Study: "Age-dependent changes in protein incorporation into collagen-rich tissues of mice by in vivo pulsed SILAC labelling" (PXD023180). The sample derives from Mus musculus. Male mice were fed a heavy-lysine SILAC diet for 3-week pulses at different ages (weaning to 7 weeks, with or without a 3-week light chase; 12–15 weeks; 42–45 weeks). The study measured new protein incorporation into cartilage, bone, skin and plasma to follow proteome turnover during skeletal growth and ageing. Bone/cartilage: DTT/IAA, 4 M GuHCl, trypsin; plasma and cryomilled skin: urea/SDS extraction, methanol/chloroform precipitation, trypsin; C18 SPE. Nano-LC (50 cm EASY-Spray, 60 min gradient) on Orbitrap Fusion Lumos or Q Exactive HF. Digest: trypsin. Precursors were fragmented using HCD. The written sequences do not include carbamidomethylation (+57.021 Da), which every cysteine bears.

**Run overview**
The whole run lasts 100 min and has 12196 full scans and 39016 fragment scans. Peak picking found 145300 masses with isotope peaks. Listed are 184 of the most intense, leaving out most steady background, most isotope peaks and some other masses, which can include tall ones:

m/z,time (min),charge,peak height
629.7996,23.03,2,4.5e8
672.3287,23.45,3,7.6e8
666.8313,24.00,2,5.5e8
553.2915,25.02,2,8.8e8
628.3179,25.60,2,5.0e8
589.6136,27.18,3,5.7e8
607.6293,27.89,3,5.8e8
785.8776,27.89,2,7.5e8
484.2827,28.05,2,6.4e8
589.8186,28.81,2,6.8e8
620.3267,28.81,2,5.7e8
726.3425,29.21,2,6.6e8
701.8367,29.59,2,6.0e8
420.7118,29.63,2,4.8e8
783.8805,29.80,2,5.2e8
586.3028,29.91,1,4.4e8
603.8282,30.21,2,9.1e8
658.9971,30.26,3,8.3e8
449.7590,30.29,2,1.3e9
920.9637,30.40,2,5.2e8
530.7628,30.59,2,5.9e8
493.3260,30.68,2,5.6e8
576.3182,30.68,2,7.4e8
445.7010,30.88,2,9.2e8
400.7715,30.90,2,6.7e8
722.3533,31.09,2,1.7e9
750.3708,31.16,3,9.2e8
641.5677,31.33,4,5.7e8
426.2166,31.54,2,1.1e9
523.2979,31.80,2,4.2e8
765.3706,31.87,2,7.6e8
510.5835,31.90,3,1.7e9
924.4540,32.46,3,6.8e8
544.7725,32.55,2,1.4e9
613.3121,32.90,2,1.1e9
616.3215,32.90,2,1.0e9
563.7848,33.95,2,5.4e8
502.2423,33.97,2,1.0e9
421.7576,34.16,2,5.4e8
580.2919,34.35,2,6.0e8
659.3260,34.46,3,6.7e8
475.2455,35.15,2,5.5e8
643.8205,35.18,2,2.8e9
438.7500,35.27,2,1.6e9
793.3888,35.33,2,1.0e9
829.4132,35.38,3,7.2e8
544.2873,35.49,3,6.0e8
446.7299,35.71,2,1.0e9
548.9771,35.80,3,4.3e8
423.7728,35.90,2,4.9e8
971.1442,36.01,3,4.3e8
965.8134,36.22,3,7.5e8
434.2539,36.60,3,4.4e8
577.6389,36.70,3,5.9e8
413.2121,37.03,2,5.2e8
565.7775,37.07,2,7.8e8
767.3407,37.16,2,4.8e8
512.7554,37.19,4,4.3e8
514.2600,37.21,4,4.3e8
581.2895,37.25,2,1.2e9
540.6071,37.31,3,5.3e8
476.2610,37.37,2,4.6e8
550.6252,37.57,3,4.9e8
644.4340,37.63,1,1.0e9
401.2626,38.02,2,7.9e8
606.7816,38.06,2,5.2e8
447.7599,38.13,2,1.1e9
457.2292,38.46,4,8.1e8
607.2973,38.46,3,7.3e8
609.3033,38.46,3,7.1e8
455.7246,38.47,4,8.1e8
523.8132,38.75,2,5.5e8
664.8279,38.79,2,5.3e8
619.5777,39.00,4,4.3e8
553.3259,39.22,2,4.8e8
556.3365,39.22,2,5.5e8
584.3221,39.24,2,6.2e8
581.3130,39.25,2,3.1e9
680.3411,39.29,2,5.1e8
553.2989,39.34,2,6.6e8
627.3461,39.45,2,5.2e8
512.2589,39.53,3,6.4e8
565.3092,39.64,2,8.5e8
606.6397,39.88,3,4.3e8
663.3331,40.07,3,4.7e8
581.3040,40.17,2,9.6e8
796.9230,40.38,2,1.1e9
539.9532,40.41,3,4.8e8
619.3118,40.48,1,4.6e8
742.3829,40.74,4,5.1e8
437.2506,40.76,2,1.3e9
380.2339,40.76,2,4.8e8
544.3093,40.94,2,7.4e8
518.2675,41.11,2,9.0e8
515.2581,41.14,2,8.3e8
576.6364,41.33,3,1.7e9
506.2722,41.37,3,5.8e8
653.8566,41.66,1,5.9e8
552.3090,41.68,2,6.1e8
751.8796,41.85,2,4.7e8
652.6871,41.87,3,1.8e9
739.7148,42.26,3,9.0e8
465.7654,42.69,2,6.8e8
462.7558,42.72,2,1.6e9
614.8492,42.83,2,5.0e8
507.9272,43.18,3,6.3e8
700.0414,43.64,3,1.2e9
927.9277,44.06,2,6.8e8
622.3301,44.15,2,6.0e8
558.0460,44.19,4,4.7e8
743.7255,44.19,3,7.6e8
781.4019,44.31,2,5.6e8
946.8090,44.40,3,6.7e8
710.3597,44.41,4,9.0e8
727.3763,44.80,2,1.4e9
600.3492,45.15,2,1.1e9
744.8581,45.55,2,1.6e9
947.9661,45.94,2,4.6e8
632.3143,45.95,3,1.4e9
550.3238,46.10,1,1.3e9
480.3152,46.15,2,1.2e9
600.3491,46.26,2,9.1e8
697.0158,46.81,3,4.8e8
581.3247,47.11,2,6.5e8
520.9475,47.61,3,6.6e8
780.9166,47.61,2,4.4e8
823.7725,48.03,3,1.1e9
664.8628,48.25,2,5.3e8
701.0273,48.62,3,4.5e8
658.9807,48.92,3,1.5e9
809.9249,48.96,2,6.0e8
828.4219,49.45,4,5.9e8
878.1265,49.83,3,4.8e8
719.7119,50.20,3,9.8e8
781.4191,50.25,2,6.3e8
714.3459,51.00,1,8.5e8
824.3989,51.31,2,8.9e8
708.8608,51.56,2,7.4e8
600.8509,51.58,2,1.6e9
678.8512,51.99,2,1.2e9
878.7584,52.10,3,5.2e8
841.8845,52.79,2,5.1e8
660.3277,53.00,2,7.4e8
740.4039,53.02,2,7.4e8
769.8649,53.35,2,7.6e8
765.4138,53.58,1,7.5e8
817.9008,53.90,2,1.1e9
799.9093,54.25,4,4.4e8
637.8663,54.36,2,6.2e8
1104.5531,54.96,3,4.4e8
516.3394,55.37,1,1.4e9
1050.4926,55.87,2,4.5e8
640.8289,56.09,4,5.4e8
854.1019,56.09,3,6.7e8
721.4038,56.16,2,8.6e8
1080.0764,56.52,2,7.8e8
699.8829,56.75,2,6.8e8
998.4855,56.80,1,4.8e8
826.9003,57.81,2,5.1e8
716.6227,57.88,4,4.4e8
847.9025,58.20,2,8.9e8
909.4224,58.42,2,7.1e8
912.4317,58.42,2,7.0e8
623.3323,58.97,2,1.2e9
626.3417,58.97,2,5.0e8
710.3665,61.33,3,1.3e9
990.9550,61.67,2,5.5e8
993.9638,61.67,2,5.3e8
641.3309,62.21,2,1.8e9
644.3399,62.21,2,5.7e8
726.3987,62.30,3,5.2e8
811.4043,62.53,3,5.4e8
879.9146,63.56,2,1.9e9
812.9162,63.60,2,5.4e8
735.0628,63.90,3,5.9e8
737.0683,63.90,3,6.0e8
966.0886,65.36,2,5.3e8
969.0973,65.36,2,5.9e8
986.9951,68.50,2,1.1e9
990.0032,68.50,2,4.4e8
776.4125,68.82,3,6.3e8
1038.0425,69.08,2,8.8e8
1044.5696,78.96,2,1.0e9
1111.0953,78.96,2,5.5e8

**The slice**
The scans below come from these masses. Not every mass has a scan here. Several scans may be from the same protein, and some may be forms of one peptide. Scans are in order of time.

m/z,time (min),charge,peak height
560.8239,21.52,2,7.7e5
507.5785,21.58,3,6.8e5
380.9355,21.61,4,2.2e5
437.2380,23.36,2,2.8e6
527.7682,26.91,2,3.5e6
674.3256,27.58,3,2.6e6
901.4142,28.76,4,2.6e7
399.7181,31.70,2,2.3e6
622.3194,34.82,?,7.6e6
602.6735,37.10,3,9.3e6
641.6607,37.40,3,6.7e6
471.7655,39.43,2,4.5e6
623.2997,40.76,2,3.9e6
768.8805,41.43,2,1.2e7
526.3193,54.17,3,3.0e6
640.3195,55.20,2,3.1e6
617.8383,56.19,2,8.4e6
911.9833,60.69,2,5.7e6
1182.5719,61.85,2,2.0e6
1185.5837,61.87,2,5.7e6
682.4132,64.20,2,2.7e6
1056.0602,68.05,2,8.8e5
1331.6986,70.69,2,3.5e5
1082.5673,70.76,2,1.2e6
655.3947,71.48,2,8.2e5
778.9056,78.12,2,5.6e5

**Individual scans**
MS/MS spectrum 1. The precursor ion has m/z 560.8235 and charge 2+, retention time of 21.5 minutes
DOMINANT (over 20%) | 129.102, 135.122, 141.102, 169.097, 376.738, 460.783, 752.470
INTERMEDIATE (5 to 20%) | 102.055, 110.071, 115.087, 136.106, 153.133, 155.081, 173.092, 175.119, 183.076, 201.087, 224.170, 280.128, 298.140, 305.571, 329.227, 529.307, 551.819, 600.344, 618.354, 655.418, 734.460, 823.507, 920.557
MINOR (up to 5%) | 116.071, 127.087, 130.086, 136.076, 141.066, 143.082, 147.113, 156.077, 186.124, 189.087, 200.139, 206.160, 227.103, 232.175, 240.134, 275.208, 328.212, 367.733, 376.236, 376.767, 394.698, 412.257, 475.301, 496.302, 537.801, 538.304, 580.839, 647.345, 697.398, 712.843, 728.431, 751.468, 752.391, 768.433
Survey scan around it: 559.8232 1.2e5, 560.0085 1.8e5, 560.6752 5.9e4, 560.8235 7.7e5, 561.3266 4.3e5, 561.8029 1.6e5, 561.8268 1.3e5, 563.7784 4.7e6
Candidates, best first:
1. EAPAPPK[Label:13C(6)]AEAK[Label:13C(6)]	very strong
Identified fragments:
y7^2+: 376.738
y7: 752.470
int(AP): 169.097
y9^2+: 460.783
int(AP-CO): 141.102
y1-H2O: 135.122
a2: 173.092
y2: 224.170
y6: 655.418
b3-H2O: 280.128
y8: 823.507
b2: 201.087
y9: 920.557
int(PPK[Label:13C(6)]AE): 529.307
y1: 153.133
int(PPK[Label:13C(6)]AEA): 600.344
b2-H2O: 183.076
precursor-H2O^2+: 551.819
int(PPK[Label:13C(6)]): 329.227
y1-NH3: 136.106
a1: 102.055
y7-H2O: 734.460
b3: 298.140
y10^2+: 496.302
y8^2+: 412.257
b8: 768.433
y7-H2O^2+: 367.733
int(APA): 240.134
b7: 697.398
y6^2+: 328.212
int(PK[Label:13C(6)]): 232.175
y2-H2O: 206.160

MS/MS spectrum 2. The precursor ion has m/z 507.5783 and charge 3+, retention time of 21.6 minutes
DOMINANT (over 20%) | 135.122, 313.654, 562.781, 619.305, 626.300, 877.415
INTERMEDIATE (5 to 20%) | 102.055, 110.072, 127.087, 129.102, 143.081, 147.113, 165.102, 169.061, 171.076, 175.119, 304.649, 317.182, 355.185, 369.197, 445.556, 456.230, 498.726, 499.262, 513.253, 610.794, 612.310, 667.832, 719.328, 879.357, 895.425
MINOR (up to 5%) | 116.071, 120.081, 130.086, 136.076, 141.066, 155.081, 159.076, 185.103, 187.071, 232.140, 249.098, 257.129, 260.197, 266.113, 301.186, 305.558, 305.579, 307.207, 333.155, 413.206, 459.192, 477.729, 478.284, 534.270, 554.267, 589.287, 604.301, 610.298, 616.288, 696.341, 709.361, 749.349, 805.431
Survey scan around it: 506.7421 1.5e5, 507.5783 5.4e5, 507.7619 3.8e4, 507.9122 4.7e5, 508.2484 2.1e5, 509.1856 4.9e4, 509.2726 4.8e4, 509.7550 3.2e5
Candidates, best first:
1. EGPP[Oxidation]GLRGDP[Oxidation]GSHGR	strong
Identified fragments:
y12^2+: 619.305
y6^2+: 313.654
y6: 626.300
b9-H2O: 877.415
y11^2+: 562.781
y13^3+: 445.556
int(P[Oxidation]GLRGD): 612.310
y12-NH3^2+: 610.794
y1: 175.119
y13^2+: 667.832
y5: 513.253
int(GP-CO): 127.087
y4: 456.230
H immonium: 110.072
y6-H2O^2+: 304.649
int(P[Oxidation]G): 171.076
int(P[Oxidation]G-CO): 143.081
a1: 102.055
y3: 369.197
b2-H2O: 169.061
b9: 895.425
y14^2+: 696.341
b3-H2O: 266.113
y3^2+: 185.103
y12-H2O^2+: 610.298
b2: 187.071
int(GP): 155.081
y10^2+: 534.270
y12^3+: 413.206
y2: 232.140
y11-NH3^2+: 554.267
y5^2+: 257.129
y9^2+: 477.729
a2: 159.076

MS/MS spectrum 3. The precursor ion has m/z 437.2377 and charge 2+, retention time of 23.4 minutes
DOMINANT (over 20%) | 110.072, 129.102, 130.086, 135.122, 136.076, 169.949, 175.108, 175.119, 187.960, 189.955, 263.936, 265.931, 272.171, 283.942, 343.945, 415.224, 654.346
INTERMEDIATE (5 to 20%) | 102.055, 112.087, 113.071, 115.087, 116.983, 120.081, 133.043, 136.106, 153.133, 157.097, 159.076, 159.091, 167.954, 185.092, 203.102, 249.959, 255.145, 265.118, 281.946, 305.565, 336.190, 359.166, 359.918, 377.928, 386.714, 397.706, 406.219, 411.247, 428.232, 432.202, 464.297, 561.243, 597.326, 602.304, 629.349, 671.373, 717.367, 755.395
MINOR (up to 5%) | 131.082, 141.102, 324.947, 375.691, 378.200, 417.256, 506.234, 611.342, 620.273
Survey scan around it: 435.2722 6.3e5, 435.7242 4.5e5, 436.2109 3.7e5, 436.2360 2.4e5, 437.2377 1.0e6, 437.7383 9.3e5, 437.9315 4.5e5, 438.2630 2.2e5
Candidates, best first:
1. TTGWRPR	strong
Identified fragments:
y5-NH3: 654.346
y1: 175.119
y2: 272.171
a2: 175.108
y6^2+: 386.714
b2: 203.102
precursor-H2O^2+: 428.232
y5: 671.373
y2-NH3: 255.145
R-NH3 immonium: 112.087
W immonium: 159.091
y6-NH3: 755.395
y5^2+: 336.190
y4-NH3: 597.326
y3-NH3: 411.247
b2-H2O: 185.092
b5: 602.304
y6-NH3^2+: 378.200

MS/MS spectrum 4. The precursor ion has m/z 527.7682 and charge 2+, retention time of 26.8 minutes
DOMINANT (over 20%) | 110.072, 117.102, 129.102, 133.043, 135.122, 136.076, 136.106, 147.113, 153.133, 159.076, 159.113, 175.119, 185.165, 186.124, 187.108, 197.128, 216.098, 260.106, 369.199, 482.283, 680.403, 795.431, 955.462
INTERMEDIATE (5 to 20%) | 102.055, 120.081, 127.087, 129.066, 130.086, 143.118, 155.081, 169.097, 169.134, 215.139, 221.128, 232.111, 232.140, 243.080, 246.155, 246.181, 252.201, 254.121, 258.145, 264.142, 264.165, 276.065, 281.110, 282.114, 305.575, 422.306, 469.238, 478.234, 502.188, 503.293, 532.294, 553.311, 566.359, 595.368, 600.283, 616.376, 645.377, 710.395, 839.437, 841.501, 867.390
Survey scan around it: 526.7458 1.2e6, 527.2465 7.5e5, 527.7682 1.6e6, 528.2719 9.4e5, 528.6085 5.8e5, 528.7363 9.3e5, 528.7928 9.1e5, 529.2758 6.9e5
Candidates, best first:
1. TNEDLLHGR	very strong
Identified fragments:
H immonium: 110.072
y1: 175.119
b2: 216.098
y4: 482.283
y3: 369.199
y6: 710.395
y2: 232.140
y7: 839.437
E immonium: 102.055
y5: 595.368

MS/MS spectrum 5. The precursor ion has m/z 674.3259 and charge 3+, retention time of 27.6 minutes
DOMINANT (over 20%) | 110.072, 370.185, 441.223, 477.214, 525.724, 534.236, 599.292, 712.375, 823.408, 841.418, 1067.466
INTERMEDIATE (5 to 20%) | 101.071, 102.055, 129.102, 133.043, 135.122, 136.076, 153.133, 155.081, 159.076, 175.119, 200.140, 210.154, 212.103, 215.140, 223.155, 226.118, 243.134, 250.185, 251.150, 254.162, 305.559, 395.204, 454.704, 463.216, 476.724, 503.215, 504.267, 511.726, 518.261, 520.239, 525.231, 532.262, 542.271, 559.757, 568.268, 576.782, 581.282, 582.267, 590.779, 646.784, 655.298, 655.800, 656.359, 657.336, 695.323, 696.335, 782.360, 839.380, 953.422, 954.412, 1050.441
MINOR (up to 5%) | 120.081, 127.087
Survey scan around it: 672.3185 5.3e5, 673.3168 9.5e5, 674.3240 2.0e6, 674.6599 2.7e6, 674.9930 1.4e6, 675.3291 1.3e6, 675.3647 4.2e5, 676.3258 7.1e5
Candidates, best first:
1. TGVHHYSGNNIELGTACGK[Label:13C(6)]	very strong
Identified fragments:
b10^2+: 534.236
y6: 599.292
y8: 841.418
y7: 712.375
y3: 370.185
b9^2+: 477.214
b10: 1067.466
H immonium: 110.072
y8-H2O: 823.408
b10-NH3^2+: 525.724
y4: 441.223
y1-H2O: 135.122
b11^2+: 590.779
b5: 532.262
b9: 953.422
y2: 210.154
y5: 542.271
b6: 695.323
Y immonium: 136.076
b10-H2O^2+: 525.231
y6-H2O: 581.282
b12^2+ M+1: 655.800
b4: 395.204
b2: 159.076
b12^2+: 655.298
int(IE): 243.134
y1: 153.133
b12-NH3^2+: 646.784
int(IE-CO): 215.140
C(cam) immonium: 133.043
E immonium: 102.055
b10-NH3: 1050.441
y6-NH3: 582.267
b7: 782.360
a5: 504.267
b8: 839.380

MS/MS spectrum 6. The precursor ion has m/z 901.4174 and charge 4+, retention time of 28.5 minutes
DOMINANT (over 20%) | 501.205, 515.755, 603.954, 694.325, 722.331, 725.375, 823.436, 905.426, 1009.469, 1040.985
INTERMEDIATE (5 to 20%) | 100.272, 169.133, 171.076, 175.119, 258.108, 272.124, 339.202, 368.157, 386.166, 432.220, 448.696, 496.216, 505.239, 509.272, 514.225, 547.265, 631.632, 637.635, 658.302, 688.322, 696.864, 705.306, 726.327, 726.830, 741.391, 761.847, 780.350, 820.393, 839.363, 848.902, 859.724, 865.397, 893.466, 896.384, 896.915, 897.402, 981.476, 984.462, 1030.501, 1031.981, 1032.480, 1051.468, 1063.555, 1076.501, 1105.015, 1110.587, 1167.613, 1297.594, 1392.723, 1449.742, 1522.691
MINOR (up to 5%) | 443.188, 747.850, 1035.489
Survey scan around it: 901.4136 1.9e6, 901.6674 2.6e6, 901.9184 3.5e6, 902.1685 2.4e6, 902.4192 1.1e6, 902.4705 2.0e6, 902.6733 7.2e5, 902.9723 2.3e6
Candidates, best first:
1. GDRGDP[Oxidation]GPAGLP[Oxidation]GSQGAP[Oxidation]GTP[Oxidation]GPVGAP[Oxidation]GDAGQRGEP[Oxidation]GSR	very weak
Identified fragments:
y22^2+: 1040.985
y19^2+: 905.426
b11: 1009.469
y19^3+: 603.954
y15^2+: 722.331
b5: 501.205
y22^3+: 694.325
y10^2+: 515.755
y28^3+: 865.397
y10: 1030.501
b10: 896.384
a11: 981.476
y28^2+: 1297.594
y24^2+: 1105.015
int(P[Oxidation]G): 171.076
y4: 432.220
y13^2+: 658.302
b10^2+: 448.696
b20^2+: 897.402
y17^2+: 820.393
int(P[Oxidation]GSQGA): 514.225
b17^2+: 761.847
y22-NH3^2+: 1032.480
b17: 1522.691
int(P[Oxidation]GT): 272.124
y18^2+: 848.902
y17^3+: 547.265
int(P[Oxidation]GSQ): 386.166
y21^2+: 984.462
b11^2+: 505.239
b9: 839.363
b16^2+ M+1: 726.830
y22-H2O^2+: 1031.981
b16^2+: 726.327
y23^2+: 1076.501
int(P[Oxidation]GPAGL): 509.272
int(PAGL): 339.202
precursor-H2O^4+: 896.915
int(P[Oxidation]GS): 258.108
y1: 175.119
y20^3+: 637.635
int(P[Oxidation]GSQG): 443.188

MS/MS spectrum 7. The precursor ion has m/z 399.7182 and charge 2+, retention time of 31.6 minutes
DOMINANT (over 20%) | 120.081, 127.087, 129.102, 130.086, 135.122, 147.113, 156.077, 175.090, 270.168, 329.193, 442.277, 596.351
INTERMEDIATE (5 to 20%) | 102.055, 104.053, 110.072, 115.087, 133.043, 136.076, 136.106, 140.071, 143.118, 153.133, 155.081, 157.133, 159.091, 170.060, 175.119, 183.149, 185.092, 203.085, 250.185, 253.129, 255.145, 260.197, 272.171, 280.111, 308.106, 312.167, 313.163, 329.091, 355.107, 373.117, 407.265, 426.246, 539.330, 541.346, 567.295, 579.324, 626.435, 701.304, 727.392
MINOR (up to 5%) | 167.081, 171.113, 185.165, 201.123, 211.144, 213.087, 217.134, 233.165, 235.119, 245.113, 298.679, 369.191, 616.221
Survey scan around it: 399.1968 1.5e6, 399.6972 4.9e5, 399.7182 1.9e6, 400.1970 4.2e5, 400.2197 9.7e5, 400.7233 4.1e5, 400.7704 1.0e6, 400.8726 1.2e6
Candidates, best first:
1. AMGPLGPR	very strong
Identified fragments:
y6: 596.351
a2: 175.090
y3: 329.193
y4: 442.277
y5^2+: 270.168
y5: 539.330
y1: 175.119
b2: 203.085
M immonium: 104.053
y2: 272.171
y3-NH3: 312.167
y2-NH3: 255.145
y6-NH3: 579.324
y7: 727.392
y6^2+: 298.679

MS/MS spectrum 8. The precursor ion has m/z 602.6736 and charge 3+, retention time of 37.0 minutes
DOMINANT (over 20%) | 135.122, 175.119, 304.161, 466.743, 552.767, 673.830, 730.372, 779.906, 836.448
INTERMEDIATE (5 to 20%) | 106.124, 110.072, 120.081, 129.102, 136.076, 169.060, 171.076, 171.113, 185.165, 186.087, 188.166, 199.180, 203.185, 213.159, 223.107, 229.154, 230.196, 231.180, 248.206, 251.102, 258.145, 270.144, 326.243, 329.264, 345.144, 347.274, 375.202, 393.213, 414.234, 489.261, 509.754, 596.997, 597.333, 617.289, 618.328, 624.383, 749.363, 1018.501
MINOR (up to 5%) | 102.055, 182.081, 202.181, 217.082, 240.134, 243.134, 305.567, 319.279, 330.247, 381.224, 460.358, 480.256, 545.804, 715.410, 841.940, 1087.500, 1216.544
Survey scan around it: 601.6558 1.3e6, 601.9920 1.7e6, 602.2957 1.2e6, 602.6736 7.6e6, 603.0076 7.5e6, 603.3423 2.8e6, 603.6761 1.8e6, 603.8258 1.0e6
Candidates, best first:
1. SARPLVHSELAVLEQR picked at isotope +1	weak
Identified fragments:
y1: 175.119
H immonium: 110.072
b6: 624.383
b9^2+: 489.261
y6: 715.410
b9-H2O^2+: 480.256
b10^2+: 545.804
E immonium: 102.055
b7^2+: 381.224

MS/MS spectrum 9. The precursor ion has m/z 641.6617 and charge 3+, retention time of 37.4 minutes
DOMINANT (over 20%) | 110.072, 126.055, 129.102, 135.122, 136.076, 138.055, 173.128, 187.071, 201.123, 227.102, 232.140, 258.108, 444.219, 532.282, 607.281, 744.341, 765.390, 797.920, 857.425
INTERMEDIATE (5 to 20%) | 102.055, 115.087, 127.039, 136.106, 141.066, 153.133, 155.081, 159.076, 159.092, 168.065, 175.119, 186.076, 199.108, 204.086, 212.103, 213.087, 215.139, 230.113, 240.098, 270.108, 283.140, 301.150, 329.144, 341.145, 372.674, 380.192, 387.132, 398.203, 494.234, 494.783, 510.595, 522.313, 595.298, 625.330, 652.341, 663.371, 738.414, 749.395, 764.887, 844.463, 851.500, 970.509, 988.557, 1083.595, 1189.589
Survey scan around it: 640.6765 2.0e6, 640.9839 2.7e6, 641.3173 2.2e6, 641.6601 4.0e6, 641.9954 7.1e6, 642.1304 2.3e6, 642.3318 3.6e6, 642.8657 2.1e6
Candidates, best first:
1. ADAAPGDKNLLLHYPDGR	very strong
Identified fragments:
b3: 258.108
y2: 232.140
y4: 444.219
H immonium: 110.072
y14^2+: 797.920
b2: 187.071
y5: 607.281
y6: 744.341
Y immonium: 136.076
y7: 857.425
y6^2+: 372.674
y8: 970.509
a2: 159.076
int(PGDK): 398.203
int(PGD): 270.108
b3-H2O: 240.098
a4: 301.150
int(PGDKNL): 625.330
y13^2+: 749.395
y11^2+: 663.371
a3: 230.113
y1: 175.119
b4: 329.144
int(APGD): 341.145
y9: 1083.595
int(PD): 213.087
int(PG): 155.081

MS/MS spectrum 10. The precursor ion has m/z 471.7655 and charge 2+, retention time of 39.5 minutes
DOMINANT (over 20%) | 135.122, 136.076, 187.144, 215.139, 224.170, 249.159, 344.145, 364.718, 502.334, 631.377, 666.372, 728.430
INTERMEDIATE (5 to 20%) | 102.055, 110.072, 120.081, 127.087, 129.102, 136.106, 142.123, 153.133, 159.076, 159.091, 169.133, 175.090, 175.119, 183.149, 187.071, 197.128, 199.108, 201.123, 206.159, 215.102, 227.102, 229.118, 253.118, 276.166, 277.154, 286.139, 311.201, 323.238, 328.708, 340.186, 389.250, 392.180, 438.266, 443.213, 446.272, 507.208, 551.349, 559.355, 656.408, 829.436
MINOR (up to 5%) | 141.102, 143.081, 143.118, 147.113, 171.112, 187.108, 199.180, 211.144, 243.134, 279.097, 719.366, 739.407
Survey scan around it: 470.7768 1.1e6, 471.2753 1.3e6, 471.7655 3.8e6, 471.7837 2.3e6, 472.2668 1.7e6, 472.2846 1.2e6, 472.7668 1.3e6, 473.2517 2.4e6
Candidates, best first:
1. LYDIDVAK[Label:13C(6)]	very strong
Identified fragments:
Y immonium: 136.076
a2: 249.159
y6: 666.372
int(DID): 344.145
y2: 224.170
y1-H2O: 135.122
y1: 153.133
y7: 829.436
y5: 551.349
y3: 323.238
y4: 438.266
int(DIDV): 443.213
y1-NH3: 136.106
int(YDID): 507.208
b2: 277.154
int(DVA): 286.139
b3: 392.180
y2-H2O: 206.159
b6: 719.366

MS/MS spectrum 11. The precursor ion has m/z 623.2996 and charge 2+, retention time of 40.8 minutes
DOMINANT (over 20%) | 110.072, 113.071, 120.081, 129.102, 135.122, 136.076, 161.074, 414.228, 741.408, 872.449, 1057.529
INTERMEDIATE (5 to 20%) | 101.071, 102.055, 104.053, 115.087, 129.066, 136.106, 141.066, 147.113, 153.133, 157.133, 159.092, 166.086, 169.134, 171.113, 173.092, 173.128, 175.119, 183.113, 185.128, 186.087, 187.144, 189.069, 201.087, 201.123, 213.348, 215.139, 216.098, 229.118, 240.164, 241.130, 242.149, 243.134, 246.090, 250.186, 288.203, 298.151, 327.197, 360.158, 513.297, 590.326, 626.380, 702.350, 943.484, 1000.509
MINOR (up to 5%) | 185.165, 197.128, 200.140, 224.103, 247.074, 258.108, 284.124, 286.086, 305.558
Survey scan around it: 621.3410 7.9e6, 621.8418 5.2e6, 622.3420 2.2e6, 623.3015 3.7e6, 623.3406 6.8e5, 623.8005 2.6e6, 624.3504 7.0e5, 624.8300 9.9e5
Candidates, best first:
1. GMGGAMDLVSSSK[Label:13C(6)]	very strong
Identified fragments:
y4: 414.228
a2: 161.074
y1-H2O: 135.122
y11: 1057.529
y7: 741.408
y8: 872.449
b2: 189.069
y5: 513.297
M immonium: 104.053
y6: 626.380
y1: 153.133
y3: 327.197
int(GGA): 186.087
y2: 240.164
b3: 246.090
y9: 943.484
y10: 1000.509
y1-NH3: 136.106
int(MDL): 360.158

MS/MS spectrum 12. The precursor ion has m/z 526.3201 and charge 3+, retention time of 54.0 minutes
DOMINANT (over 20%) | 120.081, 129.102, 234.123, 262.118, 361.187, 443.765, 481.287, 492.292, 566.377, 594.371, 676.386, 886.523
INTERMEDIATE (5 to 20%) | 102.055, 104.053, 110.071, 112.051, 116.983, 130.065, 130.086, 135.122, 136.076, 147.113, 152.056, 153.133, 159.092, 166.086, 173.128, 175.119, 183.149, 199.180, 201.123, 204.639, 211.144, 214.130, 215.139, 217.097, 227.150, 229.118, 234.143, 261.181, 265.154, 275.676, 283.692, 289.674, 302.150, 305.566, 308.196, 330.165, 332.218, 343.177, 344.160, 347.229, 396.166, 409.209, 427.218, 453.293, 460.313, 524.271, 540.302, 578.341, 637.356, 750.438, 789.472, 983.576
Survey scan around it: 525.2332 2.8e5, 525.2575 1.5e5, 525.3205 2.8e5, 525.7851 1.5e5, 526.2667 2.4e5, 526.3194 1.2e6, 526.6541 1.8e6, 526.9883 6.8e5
Candidates, best first:
1. GRGPLIPPLSEILSK	very strong
Identified fragments:
b6: 594.371
a6: 566.377
y9^2+: 492.292
b5: 481.287
y8: 886.523
y1-H2O: 129.102
y8^2+: 443.765
y6: 676.386
y1: 147.113
a5: 453.293
y9: 983.576
y2: 234.143
int(PLSE): 427.218
y7: 789.472
int(PPLSE): 524.271
int(PPLSEI): 637.356
y1-NH3: 130.086
b2: 214.130
int(PLSEI): 540.302
y3: 347.229
int(IPP): 308.196
y4: 460.313
E immonium: 102.055
int(LSE): 330.165

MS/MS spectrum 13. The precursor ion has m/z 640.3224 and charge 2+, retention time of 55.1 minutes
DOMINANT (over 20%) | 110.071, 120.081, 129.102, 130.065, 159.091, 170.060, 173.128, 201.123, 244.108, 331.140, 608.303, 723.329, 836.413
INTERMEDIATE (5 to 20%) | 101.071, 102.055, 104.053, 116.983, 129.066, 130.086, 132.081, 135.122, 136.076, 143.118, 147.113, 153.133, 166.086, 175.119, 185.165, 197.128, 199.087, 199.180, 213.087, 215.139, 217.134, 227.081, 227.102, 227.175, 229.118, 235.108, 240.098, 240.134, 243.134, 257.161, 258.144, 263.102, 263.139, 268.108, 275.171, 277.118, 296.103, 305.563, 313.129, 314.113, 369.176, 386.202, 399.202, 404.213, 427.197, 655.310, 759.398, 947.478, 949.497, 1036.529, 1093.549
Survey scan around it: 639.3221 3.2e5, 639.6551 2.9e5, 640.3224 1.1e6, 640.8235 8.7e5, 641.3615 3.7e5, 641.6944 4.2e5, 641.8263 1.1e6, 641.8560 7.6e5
Candidates, best first:
1. WGSLLDGFEQK	very strong
Identified fragments:
W immonium: 159.091
F immonium: 120.081
y1-H2O: 129.102
y5: 608.303
y6: 723.329
y7: 836.413
b2: 244.108
int(SL-CO): 173.128
b3: 331.140
int(SL): 201.123
y10: 1093.549
y2-NH3: 258.144
y1: 147.113
y8: 949.497
y2: 275.171
b3-H2O: 313.129
y9: 1036.529
y2-H2O: 257.161
y3-H2O: 386.202
Q immonium: 101.071
E immonium: 102.055
y1-NH3: 130.086
int(LD): 229.118
y3: 404.213
int(FE): 277.118
int(LL-CO): 199.180
int(LL): 227.175

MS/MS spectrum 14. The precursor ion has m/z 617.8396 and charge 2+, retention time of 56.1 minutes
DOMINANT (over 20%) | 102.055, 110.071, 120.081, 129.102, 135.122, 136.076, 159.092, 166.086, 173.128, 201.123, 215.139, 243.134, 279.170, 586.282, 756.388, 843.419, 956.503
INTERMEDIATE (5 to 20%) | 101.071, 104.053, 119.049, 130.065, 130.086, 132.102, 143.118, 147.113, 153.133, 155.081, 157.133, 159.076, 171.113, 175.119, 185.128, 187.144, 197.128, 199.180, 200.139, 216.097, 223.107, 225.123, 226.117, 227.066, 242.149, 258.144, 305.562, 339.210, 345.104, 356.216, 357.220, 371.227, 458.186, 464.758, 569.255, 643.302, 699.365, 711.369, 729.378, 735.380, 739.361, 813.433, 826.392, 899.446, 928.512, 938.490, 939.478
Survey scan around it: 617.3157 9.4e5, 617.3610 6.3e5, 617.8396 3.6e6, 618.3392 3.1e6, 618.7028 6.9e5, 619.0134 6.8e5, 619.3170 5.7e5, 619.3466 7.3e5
Candidates, best first:
1. SLGLKDDNIIF	very strong
Identified fragments:
F immonium: 120.081
b8: 843.419
y1: 166.086
b9: 956.503
a2: 173.128
y2: 279.170
b2: 201.123
b3: 258.144
a9: 928.512
b9-NH3: 939.478
b7: 729.378
b8-NH3: 826.392
int(DDNI): 458.186
b4: 371.227
int(DDN): 345.104
b7-H2O: 711.369
b9-H2O: 938.490

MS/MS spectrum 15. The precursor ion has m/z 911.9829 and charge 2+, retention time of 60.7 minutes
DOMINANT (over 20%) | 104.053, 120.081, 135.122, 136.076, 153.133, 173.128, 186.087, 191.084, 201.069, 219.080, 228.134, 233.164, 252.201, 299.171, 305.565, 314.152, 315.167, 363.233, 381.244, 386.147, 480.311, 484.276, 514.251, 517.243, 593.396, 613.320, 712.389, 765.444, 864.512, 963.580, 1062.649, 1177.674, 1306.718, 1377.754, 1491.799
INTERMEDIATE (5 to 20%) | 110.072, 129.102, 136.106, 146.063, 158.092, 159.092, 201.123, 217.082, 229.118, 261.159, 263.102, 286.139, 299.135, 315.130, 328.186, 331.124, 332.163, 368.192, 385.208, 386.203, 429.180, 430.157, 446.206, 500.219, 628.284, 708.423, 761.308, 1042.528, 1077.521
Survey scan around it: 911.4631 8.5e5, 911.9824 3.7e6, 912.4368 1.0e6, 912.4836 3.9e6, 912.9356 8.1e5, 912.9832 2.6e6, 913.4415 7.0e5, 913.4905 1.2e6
Candidates, best first:
1. MSINAEDVVVGDLVEVK[Label:13C(6)]	very strong
Identified fragments:
y9: 963.580
y8: 864.512
y7: 765.444
b2: 219.080
y11: 1177.674
b3-H2O: 314.152
y5: 593.396
y12: 1306.718
int(IN): 228.134
int(NA): 186.087
y1: 153.133
y3-H2O: 363.233
y2: 252.201
y4: 480.311
y3: 381.244
y10: 1062.649
a2: 191.084
M immonium: 104.053
b2-H2O: 201.069
y13: 1377.754
y1-H2O: 135.122
int(SIN): 315.167
int(INA): 299.171
b5: 517.243
int(SI-CO): 173.128
y14: 1491.799
int(VGDL): 385.208
int(NAED): 430.157
int(SINA): 386.203
int(NAE): 315.130
b4: 446.206
int(SI): 201.123
y6: 708.423
int(DL): 229.118
int(NA-CO): 158.092
int(DLV): 328.186
b3: 332.163
b5-NH3: 500.219
y1-NH3: 136.106
int(GDL): 286.139
b4-NH3: 429.180
b7: 761.308

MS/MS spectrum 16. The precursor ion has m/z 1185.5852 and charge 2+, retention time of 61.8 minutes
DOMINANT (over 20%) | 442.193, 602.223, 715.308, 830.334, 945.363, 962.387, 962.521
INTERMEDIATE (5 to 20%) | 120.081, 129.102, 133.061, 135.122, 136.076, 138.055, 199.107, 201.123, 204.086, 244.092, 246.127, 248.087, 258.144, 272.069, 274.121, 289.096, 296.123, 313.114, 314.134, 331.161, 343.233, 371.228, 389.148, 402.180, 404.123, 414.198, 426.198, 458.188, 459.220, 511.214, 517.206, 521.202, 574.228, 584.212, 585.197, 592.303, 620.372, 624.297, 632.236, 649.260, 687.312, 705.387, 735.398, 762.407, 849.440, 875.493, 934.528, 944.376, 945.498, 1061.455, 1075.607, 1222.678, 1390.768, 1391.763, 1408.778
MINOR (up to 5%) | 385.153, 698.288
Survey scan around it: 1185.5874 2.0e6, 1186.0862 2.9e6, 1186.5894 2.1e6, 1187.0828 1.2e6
Against scan 14, the neutral mass is about 1135.49 Da heavier. Shared peaks include scan 14's b2, b3 and b4.
Candidates, best first:
1. SLGLK[Label:13C(6)]DDNIIFSVPTDQCIDN	very strong
Identified fragments:
y8: 962.387
int(PTDQ): 442.193
int(PTDQC): 602.223
int(PTDQCI): 715.308
y8-NH3: 945.363
b9: 962.521
int(PTD): 314.134
b10: 1075.607
int(CI-CO): 246.127
b13: 1408.778
int(CID): 389.148
int(CI): 274.121
int(DQC): 404.123
y4: 521.202
b3: 258.144
b8: 849.440
y8-H2O: 944.376
b11: 1222.678
F immonium: 120.081
b13-H2O M+1: 1391.763
b7: 735.398
b13-H2O: 1390.768
int(PTD-H2O): 296.123
int(DQCI): 517.206
y2: 248.087
y9: 1061.455
y5: 649.260
int(DDNI): 458.188
int(QC): 289.096
b2: 201.123
b9-NH3: 945.498
int(PT): 199.107
y1: 133.061
int(DQ): 244.092
b4: 371.228
y5-NH3: 632.236
a4: 343.233
int(QCI): 402.180
b6: 620.372
a9: 934.528

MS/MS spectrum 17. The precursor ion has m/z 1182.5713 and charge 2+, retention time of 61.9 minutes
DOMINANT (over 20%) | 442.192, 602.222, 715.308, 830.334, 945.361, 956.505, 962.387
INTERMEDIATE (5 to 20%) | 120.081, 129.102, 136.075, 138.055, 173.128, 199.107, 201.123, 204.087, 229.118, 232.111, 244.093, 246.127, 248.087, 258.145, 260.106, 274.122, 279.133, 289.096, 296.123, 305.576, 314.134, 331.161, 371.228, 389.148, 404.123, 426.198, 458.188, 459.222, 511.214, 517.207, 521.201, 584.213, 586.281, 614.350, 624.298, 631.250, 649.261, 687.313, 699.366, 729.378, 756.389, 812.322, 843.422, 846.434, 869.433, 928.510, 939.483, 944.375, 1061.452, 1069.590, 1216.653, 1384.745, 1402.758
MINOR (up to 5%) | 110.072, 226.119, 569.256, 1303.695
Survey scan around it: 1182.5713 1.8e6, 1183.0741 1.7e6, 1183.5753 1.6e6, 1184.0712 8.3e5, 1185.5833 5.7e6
Against scan 16, the neutral mass is about 6.03 Da lighter. The peaks in common include that scan's b2, b3, b4, y2, y4, y5, y8 and y9. Moved by the same mass: scan 16's b6 to 614.350, b7 to 729.378, b8 to 843.422, b9 to 956.505, b10 to 1069.590.
Candidates, best first:
1. SLGLKDDNIIFSVPTDQCIDN	very strong
Identified fragments:
y8: 962.387
int(PTDQ): 442.192
int(PTDQC): 602.222
int(PTDQCI): 715.308
y8-NH3: 945.361
b9: 956.505
b13: 1402.758
b10: 1069.590
int(PTD): 314.134
int(CI-CO): 246.127
y4: 521.201
int(CID): 389.148
int(DQC): 404.123
y8-H2O: 944.375
b13-H2O: 1384.745
F immonium: 120.081
b11: 1216.653
int(CI): 274.122
b3: 258.145
int(PTD-H2O): 296.123
int(PT): 199.107
int(DDNI): 458.188
b8: 843.422
y9: 1061.452
b7: 729.378
y2: 248.087
int(DQ): 244.093
y5: 649.261
b6: 614.350
int(QC): 289.096
b2: 201.123
int(ID): 229.118
int(DQCI): 517.207
b4: 371.228
y5-H2O: 631.250
a2: 173.128
a9: 928.510
b9-NH3: 939.483
b12: 1303.695

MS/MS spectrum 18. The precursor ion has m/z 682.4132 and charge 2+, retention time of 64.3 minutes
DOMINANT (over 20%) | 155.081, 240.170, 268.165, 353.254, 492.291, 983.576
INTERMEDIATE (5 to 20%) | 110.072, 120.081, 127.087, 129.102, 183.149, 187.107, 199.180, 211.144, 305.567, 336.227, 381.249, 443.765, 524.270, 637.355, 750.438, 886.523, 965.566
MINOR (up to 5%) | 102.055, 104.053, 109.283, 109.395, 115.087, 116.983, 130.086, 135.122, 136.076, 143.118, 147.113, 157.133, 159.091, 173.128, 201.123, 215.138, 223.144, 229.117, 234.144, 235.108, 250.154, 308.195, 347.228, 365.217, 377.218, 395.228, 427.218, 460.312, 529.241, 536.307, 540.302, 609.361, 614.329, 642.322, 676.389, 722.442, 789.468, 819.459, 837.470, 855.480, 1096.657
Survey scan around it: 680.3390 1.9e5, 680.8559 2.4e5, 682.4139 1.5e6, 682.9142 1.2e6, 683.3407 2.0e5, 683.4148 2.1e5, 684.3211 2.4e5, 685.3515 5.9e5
Relative to scan 12, the neutral mass is about 213.13 Da lighter. The peaks in common include that scan's y3, y4, y6, y7, y8, y8^2+, y9 and y9^2+. Moved by the same mass: that scan's b5 to 268.165 (b3 here), b6 to 381.249 (b4 here).
Candidates, best first:
1. GPLIPPLSEILSK	very strong
Identified fragments:
y9: 983.576
b3: 268.165
b2: 155.081
a4: 353.254
y9^2+: 492.291
a3: 240.170
a2: 127.087
int(PPLSEI): 637.355
int(PPLSE): 524.270
b4: 381.249
y8: 886.523
int(PL-CO): 183.149
y1-H2O: 129.102
y9-H2O: 965.566
int(PL): 211.144
y8^2+: 443.765
int(IPP): 308.195
int(LS): 201.123
y2: 234.144
b3-H2O: 250.154
y6: 676.389
y4: 460.312
y1: 147.113
int(PPLS): 395.228
y10: 1096.657
y3: 347.228
y7: 789.468
y1-NH3: 130.086
int(LS-CO): 173.128
E immonium: 102.055
int(PLSEI): 540.302
int(PLSE): 427.218

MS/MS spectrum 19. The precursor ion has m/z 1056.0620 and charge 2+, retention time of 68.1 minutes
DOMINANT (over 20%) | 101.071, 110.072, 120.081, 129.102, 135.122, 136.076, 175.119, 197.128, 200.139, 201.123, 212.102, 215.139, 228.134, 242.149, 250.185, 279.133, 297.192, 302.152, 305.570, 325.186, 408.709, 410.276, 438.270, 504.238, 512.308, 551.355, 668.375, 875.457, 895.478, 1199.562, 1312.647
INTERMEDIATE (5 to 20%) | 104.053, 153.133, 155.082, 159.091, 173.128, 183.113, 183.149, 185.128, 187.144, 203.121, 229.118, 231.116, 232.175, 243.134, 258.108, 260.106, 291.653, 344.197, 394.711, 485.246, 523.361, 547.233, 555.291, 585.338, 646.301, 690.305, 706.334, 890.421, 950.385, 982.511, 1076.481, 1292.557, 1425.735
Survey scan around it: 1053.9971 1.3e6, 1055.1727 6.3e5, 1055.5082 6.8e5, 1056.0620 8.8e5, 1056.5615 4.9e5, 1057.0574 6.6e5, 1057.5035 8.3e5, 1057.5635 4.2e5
Candidates, best first:
1. LTFPGGLLIGCSPGFMNVPK[Label:13C(6)]	strong
Identified fragments:
y2: 250.185
F immonium: 120.081
int(PGGLL): 438.270
y11: 1199.562
int(PGGL): 325.186
y8: 895.478
int(PGGLLI): 551.355
y1-H2O: 135.122
y12: 1312.647
int(GGL): 228.134
b2-H2O: 197.128
int(PGG): 212.102
y17^2+: 875.457
b7-H2O: 668.375
b2: 215.139
int(PGFMNV): 646.301
y9: 982.511
b3-H2O: 344.197
M immonium: 104.053
y1: 153.133
y2-H2O: 232.175
y13: 1425.735
b6-H2O: 555.291
a2: 187.144
int(PGFMN): 547.233

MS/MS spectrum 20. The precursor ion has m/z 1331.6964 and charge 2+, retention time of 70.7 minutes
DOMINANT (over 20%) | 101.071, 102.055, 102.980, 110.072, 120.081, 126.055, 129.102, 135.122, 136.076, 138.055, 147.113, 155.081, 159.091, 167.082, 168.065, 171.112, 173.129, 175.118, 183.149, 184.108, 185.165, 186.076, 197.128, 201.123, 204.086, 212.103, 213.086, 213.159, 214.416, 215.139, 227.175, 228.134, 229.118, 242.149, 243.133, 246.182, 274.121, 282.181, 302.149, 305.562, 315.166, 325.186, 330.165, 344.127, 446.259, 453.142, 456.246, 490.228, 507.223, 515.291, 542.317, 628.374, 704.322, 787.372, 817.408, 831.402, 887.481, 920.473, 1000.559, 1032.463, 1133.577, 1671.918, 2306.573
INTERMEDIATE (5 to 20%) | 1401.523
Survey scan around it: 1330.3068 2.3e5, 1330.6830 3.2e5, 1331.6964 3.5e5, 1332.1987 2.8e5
Candidates, best first:
1. LVSLETSCTPSTTTAILDNLVAEVK	strong
Identified fragments:
y16: 1671.918
y4: 446.259
b3-H2O: 282.181
b2: 213.159
y1-H2O: 129.102
y8: 887.481
a2: 185.165
y1: 147.113
y2: 246.182
y9: 1000.559
b5: 542.317
E immonium: 102.055

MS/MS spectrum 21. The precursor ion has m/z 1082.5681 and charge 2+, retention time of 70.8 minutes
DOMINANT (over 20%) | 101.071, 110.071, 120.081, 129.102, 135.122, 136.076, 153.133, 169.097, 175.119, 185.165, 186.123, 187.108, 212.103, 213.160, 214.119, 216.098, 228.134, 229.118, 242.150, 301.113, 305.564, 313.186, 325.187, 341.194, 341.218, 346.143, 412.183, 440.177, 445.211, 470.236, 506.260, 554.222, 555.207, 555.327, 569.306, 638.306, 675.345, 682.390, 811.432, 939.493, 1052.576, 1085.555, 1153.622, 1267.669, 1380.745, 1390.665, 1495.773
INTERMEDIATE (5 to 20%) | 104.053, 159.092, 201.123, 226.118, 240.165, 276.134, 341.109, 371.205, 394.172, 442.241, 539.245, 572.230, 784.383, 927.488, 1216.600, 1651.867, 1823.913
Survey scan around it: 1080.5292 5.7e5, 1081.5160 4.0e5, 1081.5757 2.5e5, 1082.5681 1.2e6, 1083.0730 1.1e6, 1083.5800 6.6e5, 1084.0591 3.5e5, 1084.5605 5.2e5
Candidates, best first:
1. VIQGDGVDINTLQEIVEGMK[Label:13C(6)]	very strong
Identified fragments:
a2: 185.165
Q immonium: 101.071
y11: 1267.669
y5: 569.306
y4: 470.236
b2: 213.160
y3: 341.194
int(QGD): 301.113
y13: 1495.773
b3: 341.218
y8: 939.493
y10: 1153.622
y7: 811.432
y6: 682.390
y1: 153.133
y1-H2O: 135.122
y9: 1052.576
y12: 1380.745
y15: 1651.867
b8: 784.383
M immonium: 104.053

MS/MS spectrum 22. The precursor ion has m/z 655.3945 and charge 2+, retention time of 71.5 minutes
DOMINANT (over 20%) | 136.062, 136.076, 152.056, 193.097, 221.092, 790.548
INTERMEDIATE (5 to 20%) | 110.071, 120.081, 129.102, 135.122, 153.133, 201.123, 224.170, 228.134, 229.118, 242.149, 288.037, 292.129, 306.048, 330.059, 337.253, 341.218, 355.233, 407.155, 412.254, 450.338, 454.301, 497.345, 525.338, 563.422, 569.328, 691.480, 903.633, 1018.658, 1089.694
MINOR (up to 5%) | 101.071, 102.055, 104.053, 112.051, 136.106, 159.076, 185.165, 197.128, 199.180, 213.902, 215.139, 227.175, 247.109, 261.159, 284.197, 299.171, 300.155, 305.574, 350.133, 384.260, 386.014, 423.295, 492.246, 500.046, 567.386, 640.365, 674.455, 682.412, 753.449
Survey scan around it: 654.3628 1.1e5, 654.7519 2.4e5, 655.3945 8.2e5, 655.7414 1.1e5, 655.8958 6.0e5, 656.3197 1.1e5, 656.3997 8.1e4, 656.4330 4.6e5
Candidates, best first:
1. GYADIVQLLLAK[Label:13C(6)]	very strong
Identified fragments:
a2: 193.097
b2: 221.092
Y immonium: 136.076
y7: 790.548
y3: 337.253
int(QL): 242.149
y2: 224.170
y1: 153.133
int(IVQ): 341.218
b4: 407.155
y6: 691.480
y4: 450.338
int(DI-CO): 201.123
b3: 292.129
y1-H2O: 135.122
y9: 1018.658
y10: 1089.694
y5: 563.422
int(IVQL): 454.301
int(QLL): 355.233
int(DI): 229.118
y8: 903.633
int(VQ): 228.134
y6-NH3: 674.455
int(LL): 227.175
y1-NH3: 136.106
int(ADI): 300.155
int(LL-CO): 199.180
Q immonium: 101.071
int(YAD): 350.133

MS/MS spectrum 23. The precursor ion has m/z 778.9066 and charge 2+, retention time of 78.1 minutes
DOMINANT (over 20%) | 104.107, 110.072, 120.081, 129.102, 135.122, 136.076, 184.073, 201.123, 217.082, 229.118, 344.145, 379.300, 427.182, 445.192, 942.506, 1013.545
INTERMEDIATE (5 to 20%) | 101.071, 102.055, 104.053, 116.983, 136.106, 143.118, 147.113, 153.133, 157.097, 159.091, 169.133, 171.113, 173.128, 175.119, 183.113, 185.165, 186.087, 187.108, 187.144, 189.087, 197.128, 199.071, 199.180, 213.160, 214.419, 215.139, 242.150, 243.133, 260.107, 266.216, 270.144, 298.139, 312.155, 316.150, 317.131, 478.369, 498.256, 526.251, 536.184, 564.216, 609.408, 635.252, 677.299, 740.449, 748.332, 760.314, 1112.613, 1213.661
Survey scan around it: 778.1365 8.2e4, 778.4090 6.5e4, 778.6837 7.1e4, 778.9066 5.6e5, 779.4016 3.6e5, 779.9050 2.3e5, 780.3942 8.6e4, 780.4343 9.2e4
Candidates, best first:
1. DLDTVASDMMVLLK[Label:13C(6)]	very strong
Identified fragments:
a2: 201.123
b2: 229.118
y9: 1013.545
b4-H2O: 427.182
y1-H2O: 135.122
int(DT): 217.082
b4: 445.192
b3: 344.145
y3: 379.300
y8: 942.506
y4: 478.369
y1: 153.133
M immonium: 104.053
int(DT-H2O): 199.071
y2: 266.216
y10: 1112.613
b5-H2O: 526.251
y1-NH3: 136.106
int(DT-CO): 189.087
y6: 740.449
int(VA-CO): 143.118
a3: 316.150
int(VL): 213.160
int(VA): 171.113
y11: 1213.661
int(VL-CO): 185.165
y5: 609.408

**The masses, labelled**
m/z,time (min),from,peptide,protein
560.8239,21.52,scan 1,EAPAPPK[Label:13C(6)]AEAK[Label:13C(6)],Rpl23a
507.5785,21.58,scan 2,EGPP[Oxidation]GLRGDP[Oxidation]GSHGR,Col5a2
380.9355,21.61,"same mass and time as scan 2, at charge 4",EGPP[Oxidation]GLRGDP[Oxidation]GSHGR,Col5a2
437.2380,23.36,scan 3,TTGWRPR,Emilin3
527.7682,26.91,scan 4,TNEDLLHGR,Cspg4
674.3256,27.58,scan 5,TGVHHYSGNNIELGTACGK[Label:13C(6)],Rpl30
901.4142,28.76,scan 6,GDRGDP[Oxidation]GPAGLP[Oxidation]GSQGAP[Oxidation]GTP[Oxidation]GPVGAP[Oxidation]GDAGQRGEP[Oxidation]GSR (only a guess),"Col5a2, if the peptide is right"
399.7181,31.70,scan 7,AMGPLGPR,Col5a2
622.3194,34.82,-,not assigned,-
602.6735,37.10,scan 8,SARPLVHSELAVLEQR picked at isotope +1 (only a guess),"Emilin3, if the peptide is right"
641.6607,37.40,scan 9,ADAAPGDKNLLLHYPDGR,Srl
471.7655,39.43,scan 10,LYDIDVAK[Label:13C(6)],Rpl23a
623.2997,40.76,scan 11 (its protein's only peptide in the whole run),GMGGAMDLVSSSK[Label:13C(6)],Oxct1 (rests on one peptide)
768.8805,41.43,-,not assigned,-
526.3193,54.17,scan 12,GRGPLIPPLSEILSK,Emilin3
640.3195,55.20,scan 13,WGSLLDGFEQK,Emilin3
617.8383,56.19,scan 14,SLGLKDDNIIF,Lcn2
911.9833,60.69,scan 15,MSINAEDVVVGDLVEVK[Label:13C(6)],Atp1a1
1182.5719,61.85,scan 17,SLGLKDDNIIFSVPTDQCIDN,Lcn2
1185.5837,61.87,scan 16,SLGLK[Label:13C(6)]DDNIIFSVPTDQCIDN,Lcn2
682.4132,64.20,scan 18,GPLIPPLSEILSK,Emilin3
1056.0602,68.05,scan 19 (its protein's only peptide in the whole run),LTFPGGLLIGCSPGFMNVPK[Label:13C(6)],Etfdh (rests on one peptide)
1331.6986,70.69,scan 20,LVSLETSCTPSTTTAILDNLVAEVK,Emilin3
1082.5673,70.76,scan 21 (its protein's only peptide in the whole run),VIQGDGVDINTLQEIVEGMK[Label:13C(6)],Nampt (rests on one peptide)
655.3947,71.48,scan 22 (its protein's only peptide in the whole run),GYADIVQLLLAK[Label:13C(6)],Ostf1 (rests on one peptide)
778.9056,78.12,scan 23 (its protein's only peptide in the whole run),DLDTVASDMMVLLK[Label:13C(6)],Scpep1 (rests on one peptide)

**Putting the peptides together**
- Scans 1 and 10: 2 peptides of Large ribosomal subunit protein uL23 (Rpl23a, P62751). These scans cover residues 8-18 and 116-123 of its 156 residues.
- Scans 2 and 7: 2 peptides of Collagen alpha-2(V) chain (Col5a2, Q3U962). These scans cover residues 329-336 and 936-950 of its 1497 residues. Scan 6 may belong here too.
- Scans 3, 12, 13, 18 and 20: 5 peptides of EMILIN-3 (Emilin3, P59900). These scans cover residues 42-48, 233-247, 305-315 and 507-531 of its 758 residues. Scan 8 may belong here too.
- Scans 14, 16 and 17: 2 peptides of Neutrophil gelatinase-associated lipocalin (Lcn2, P11672). These scans cover residues 180-200 of its 200 residues.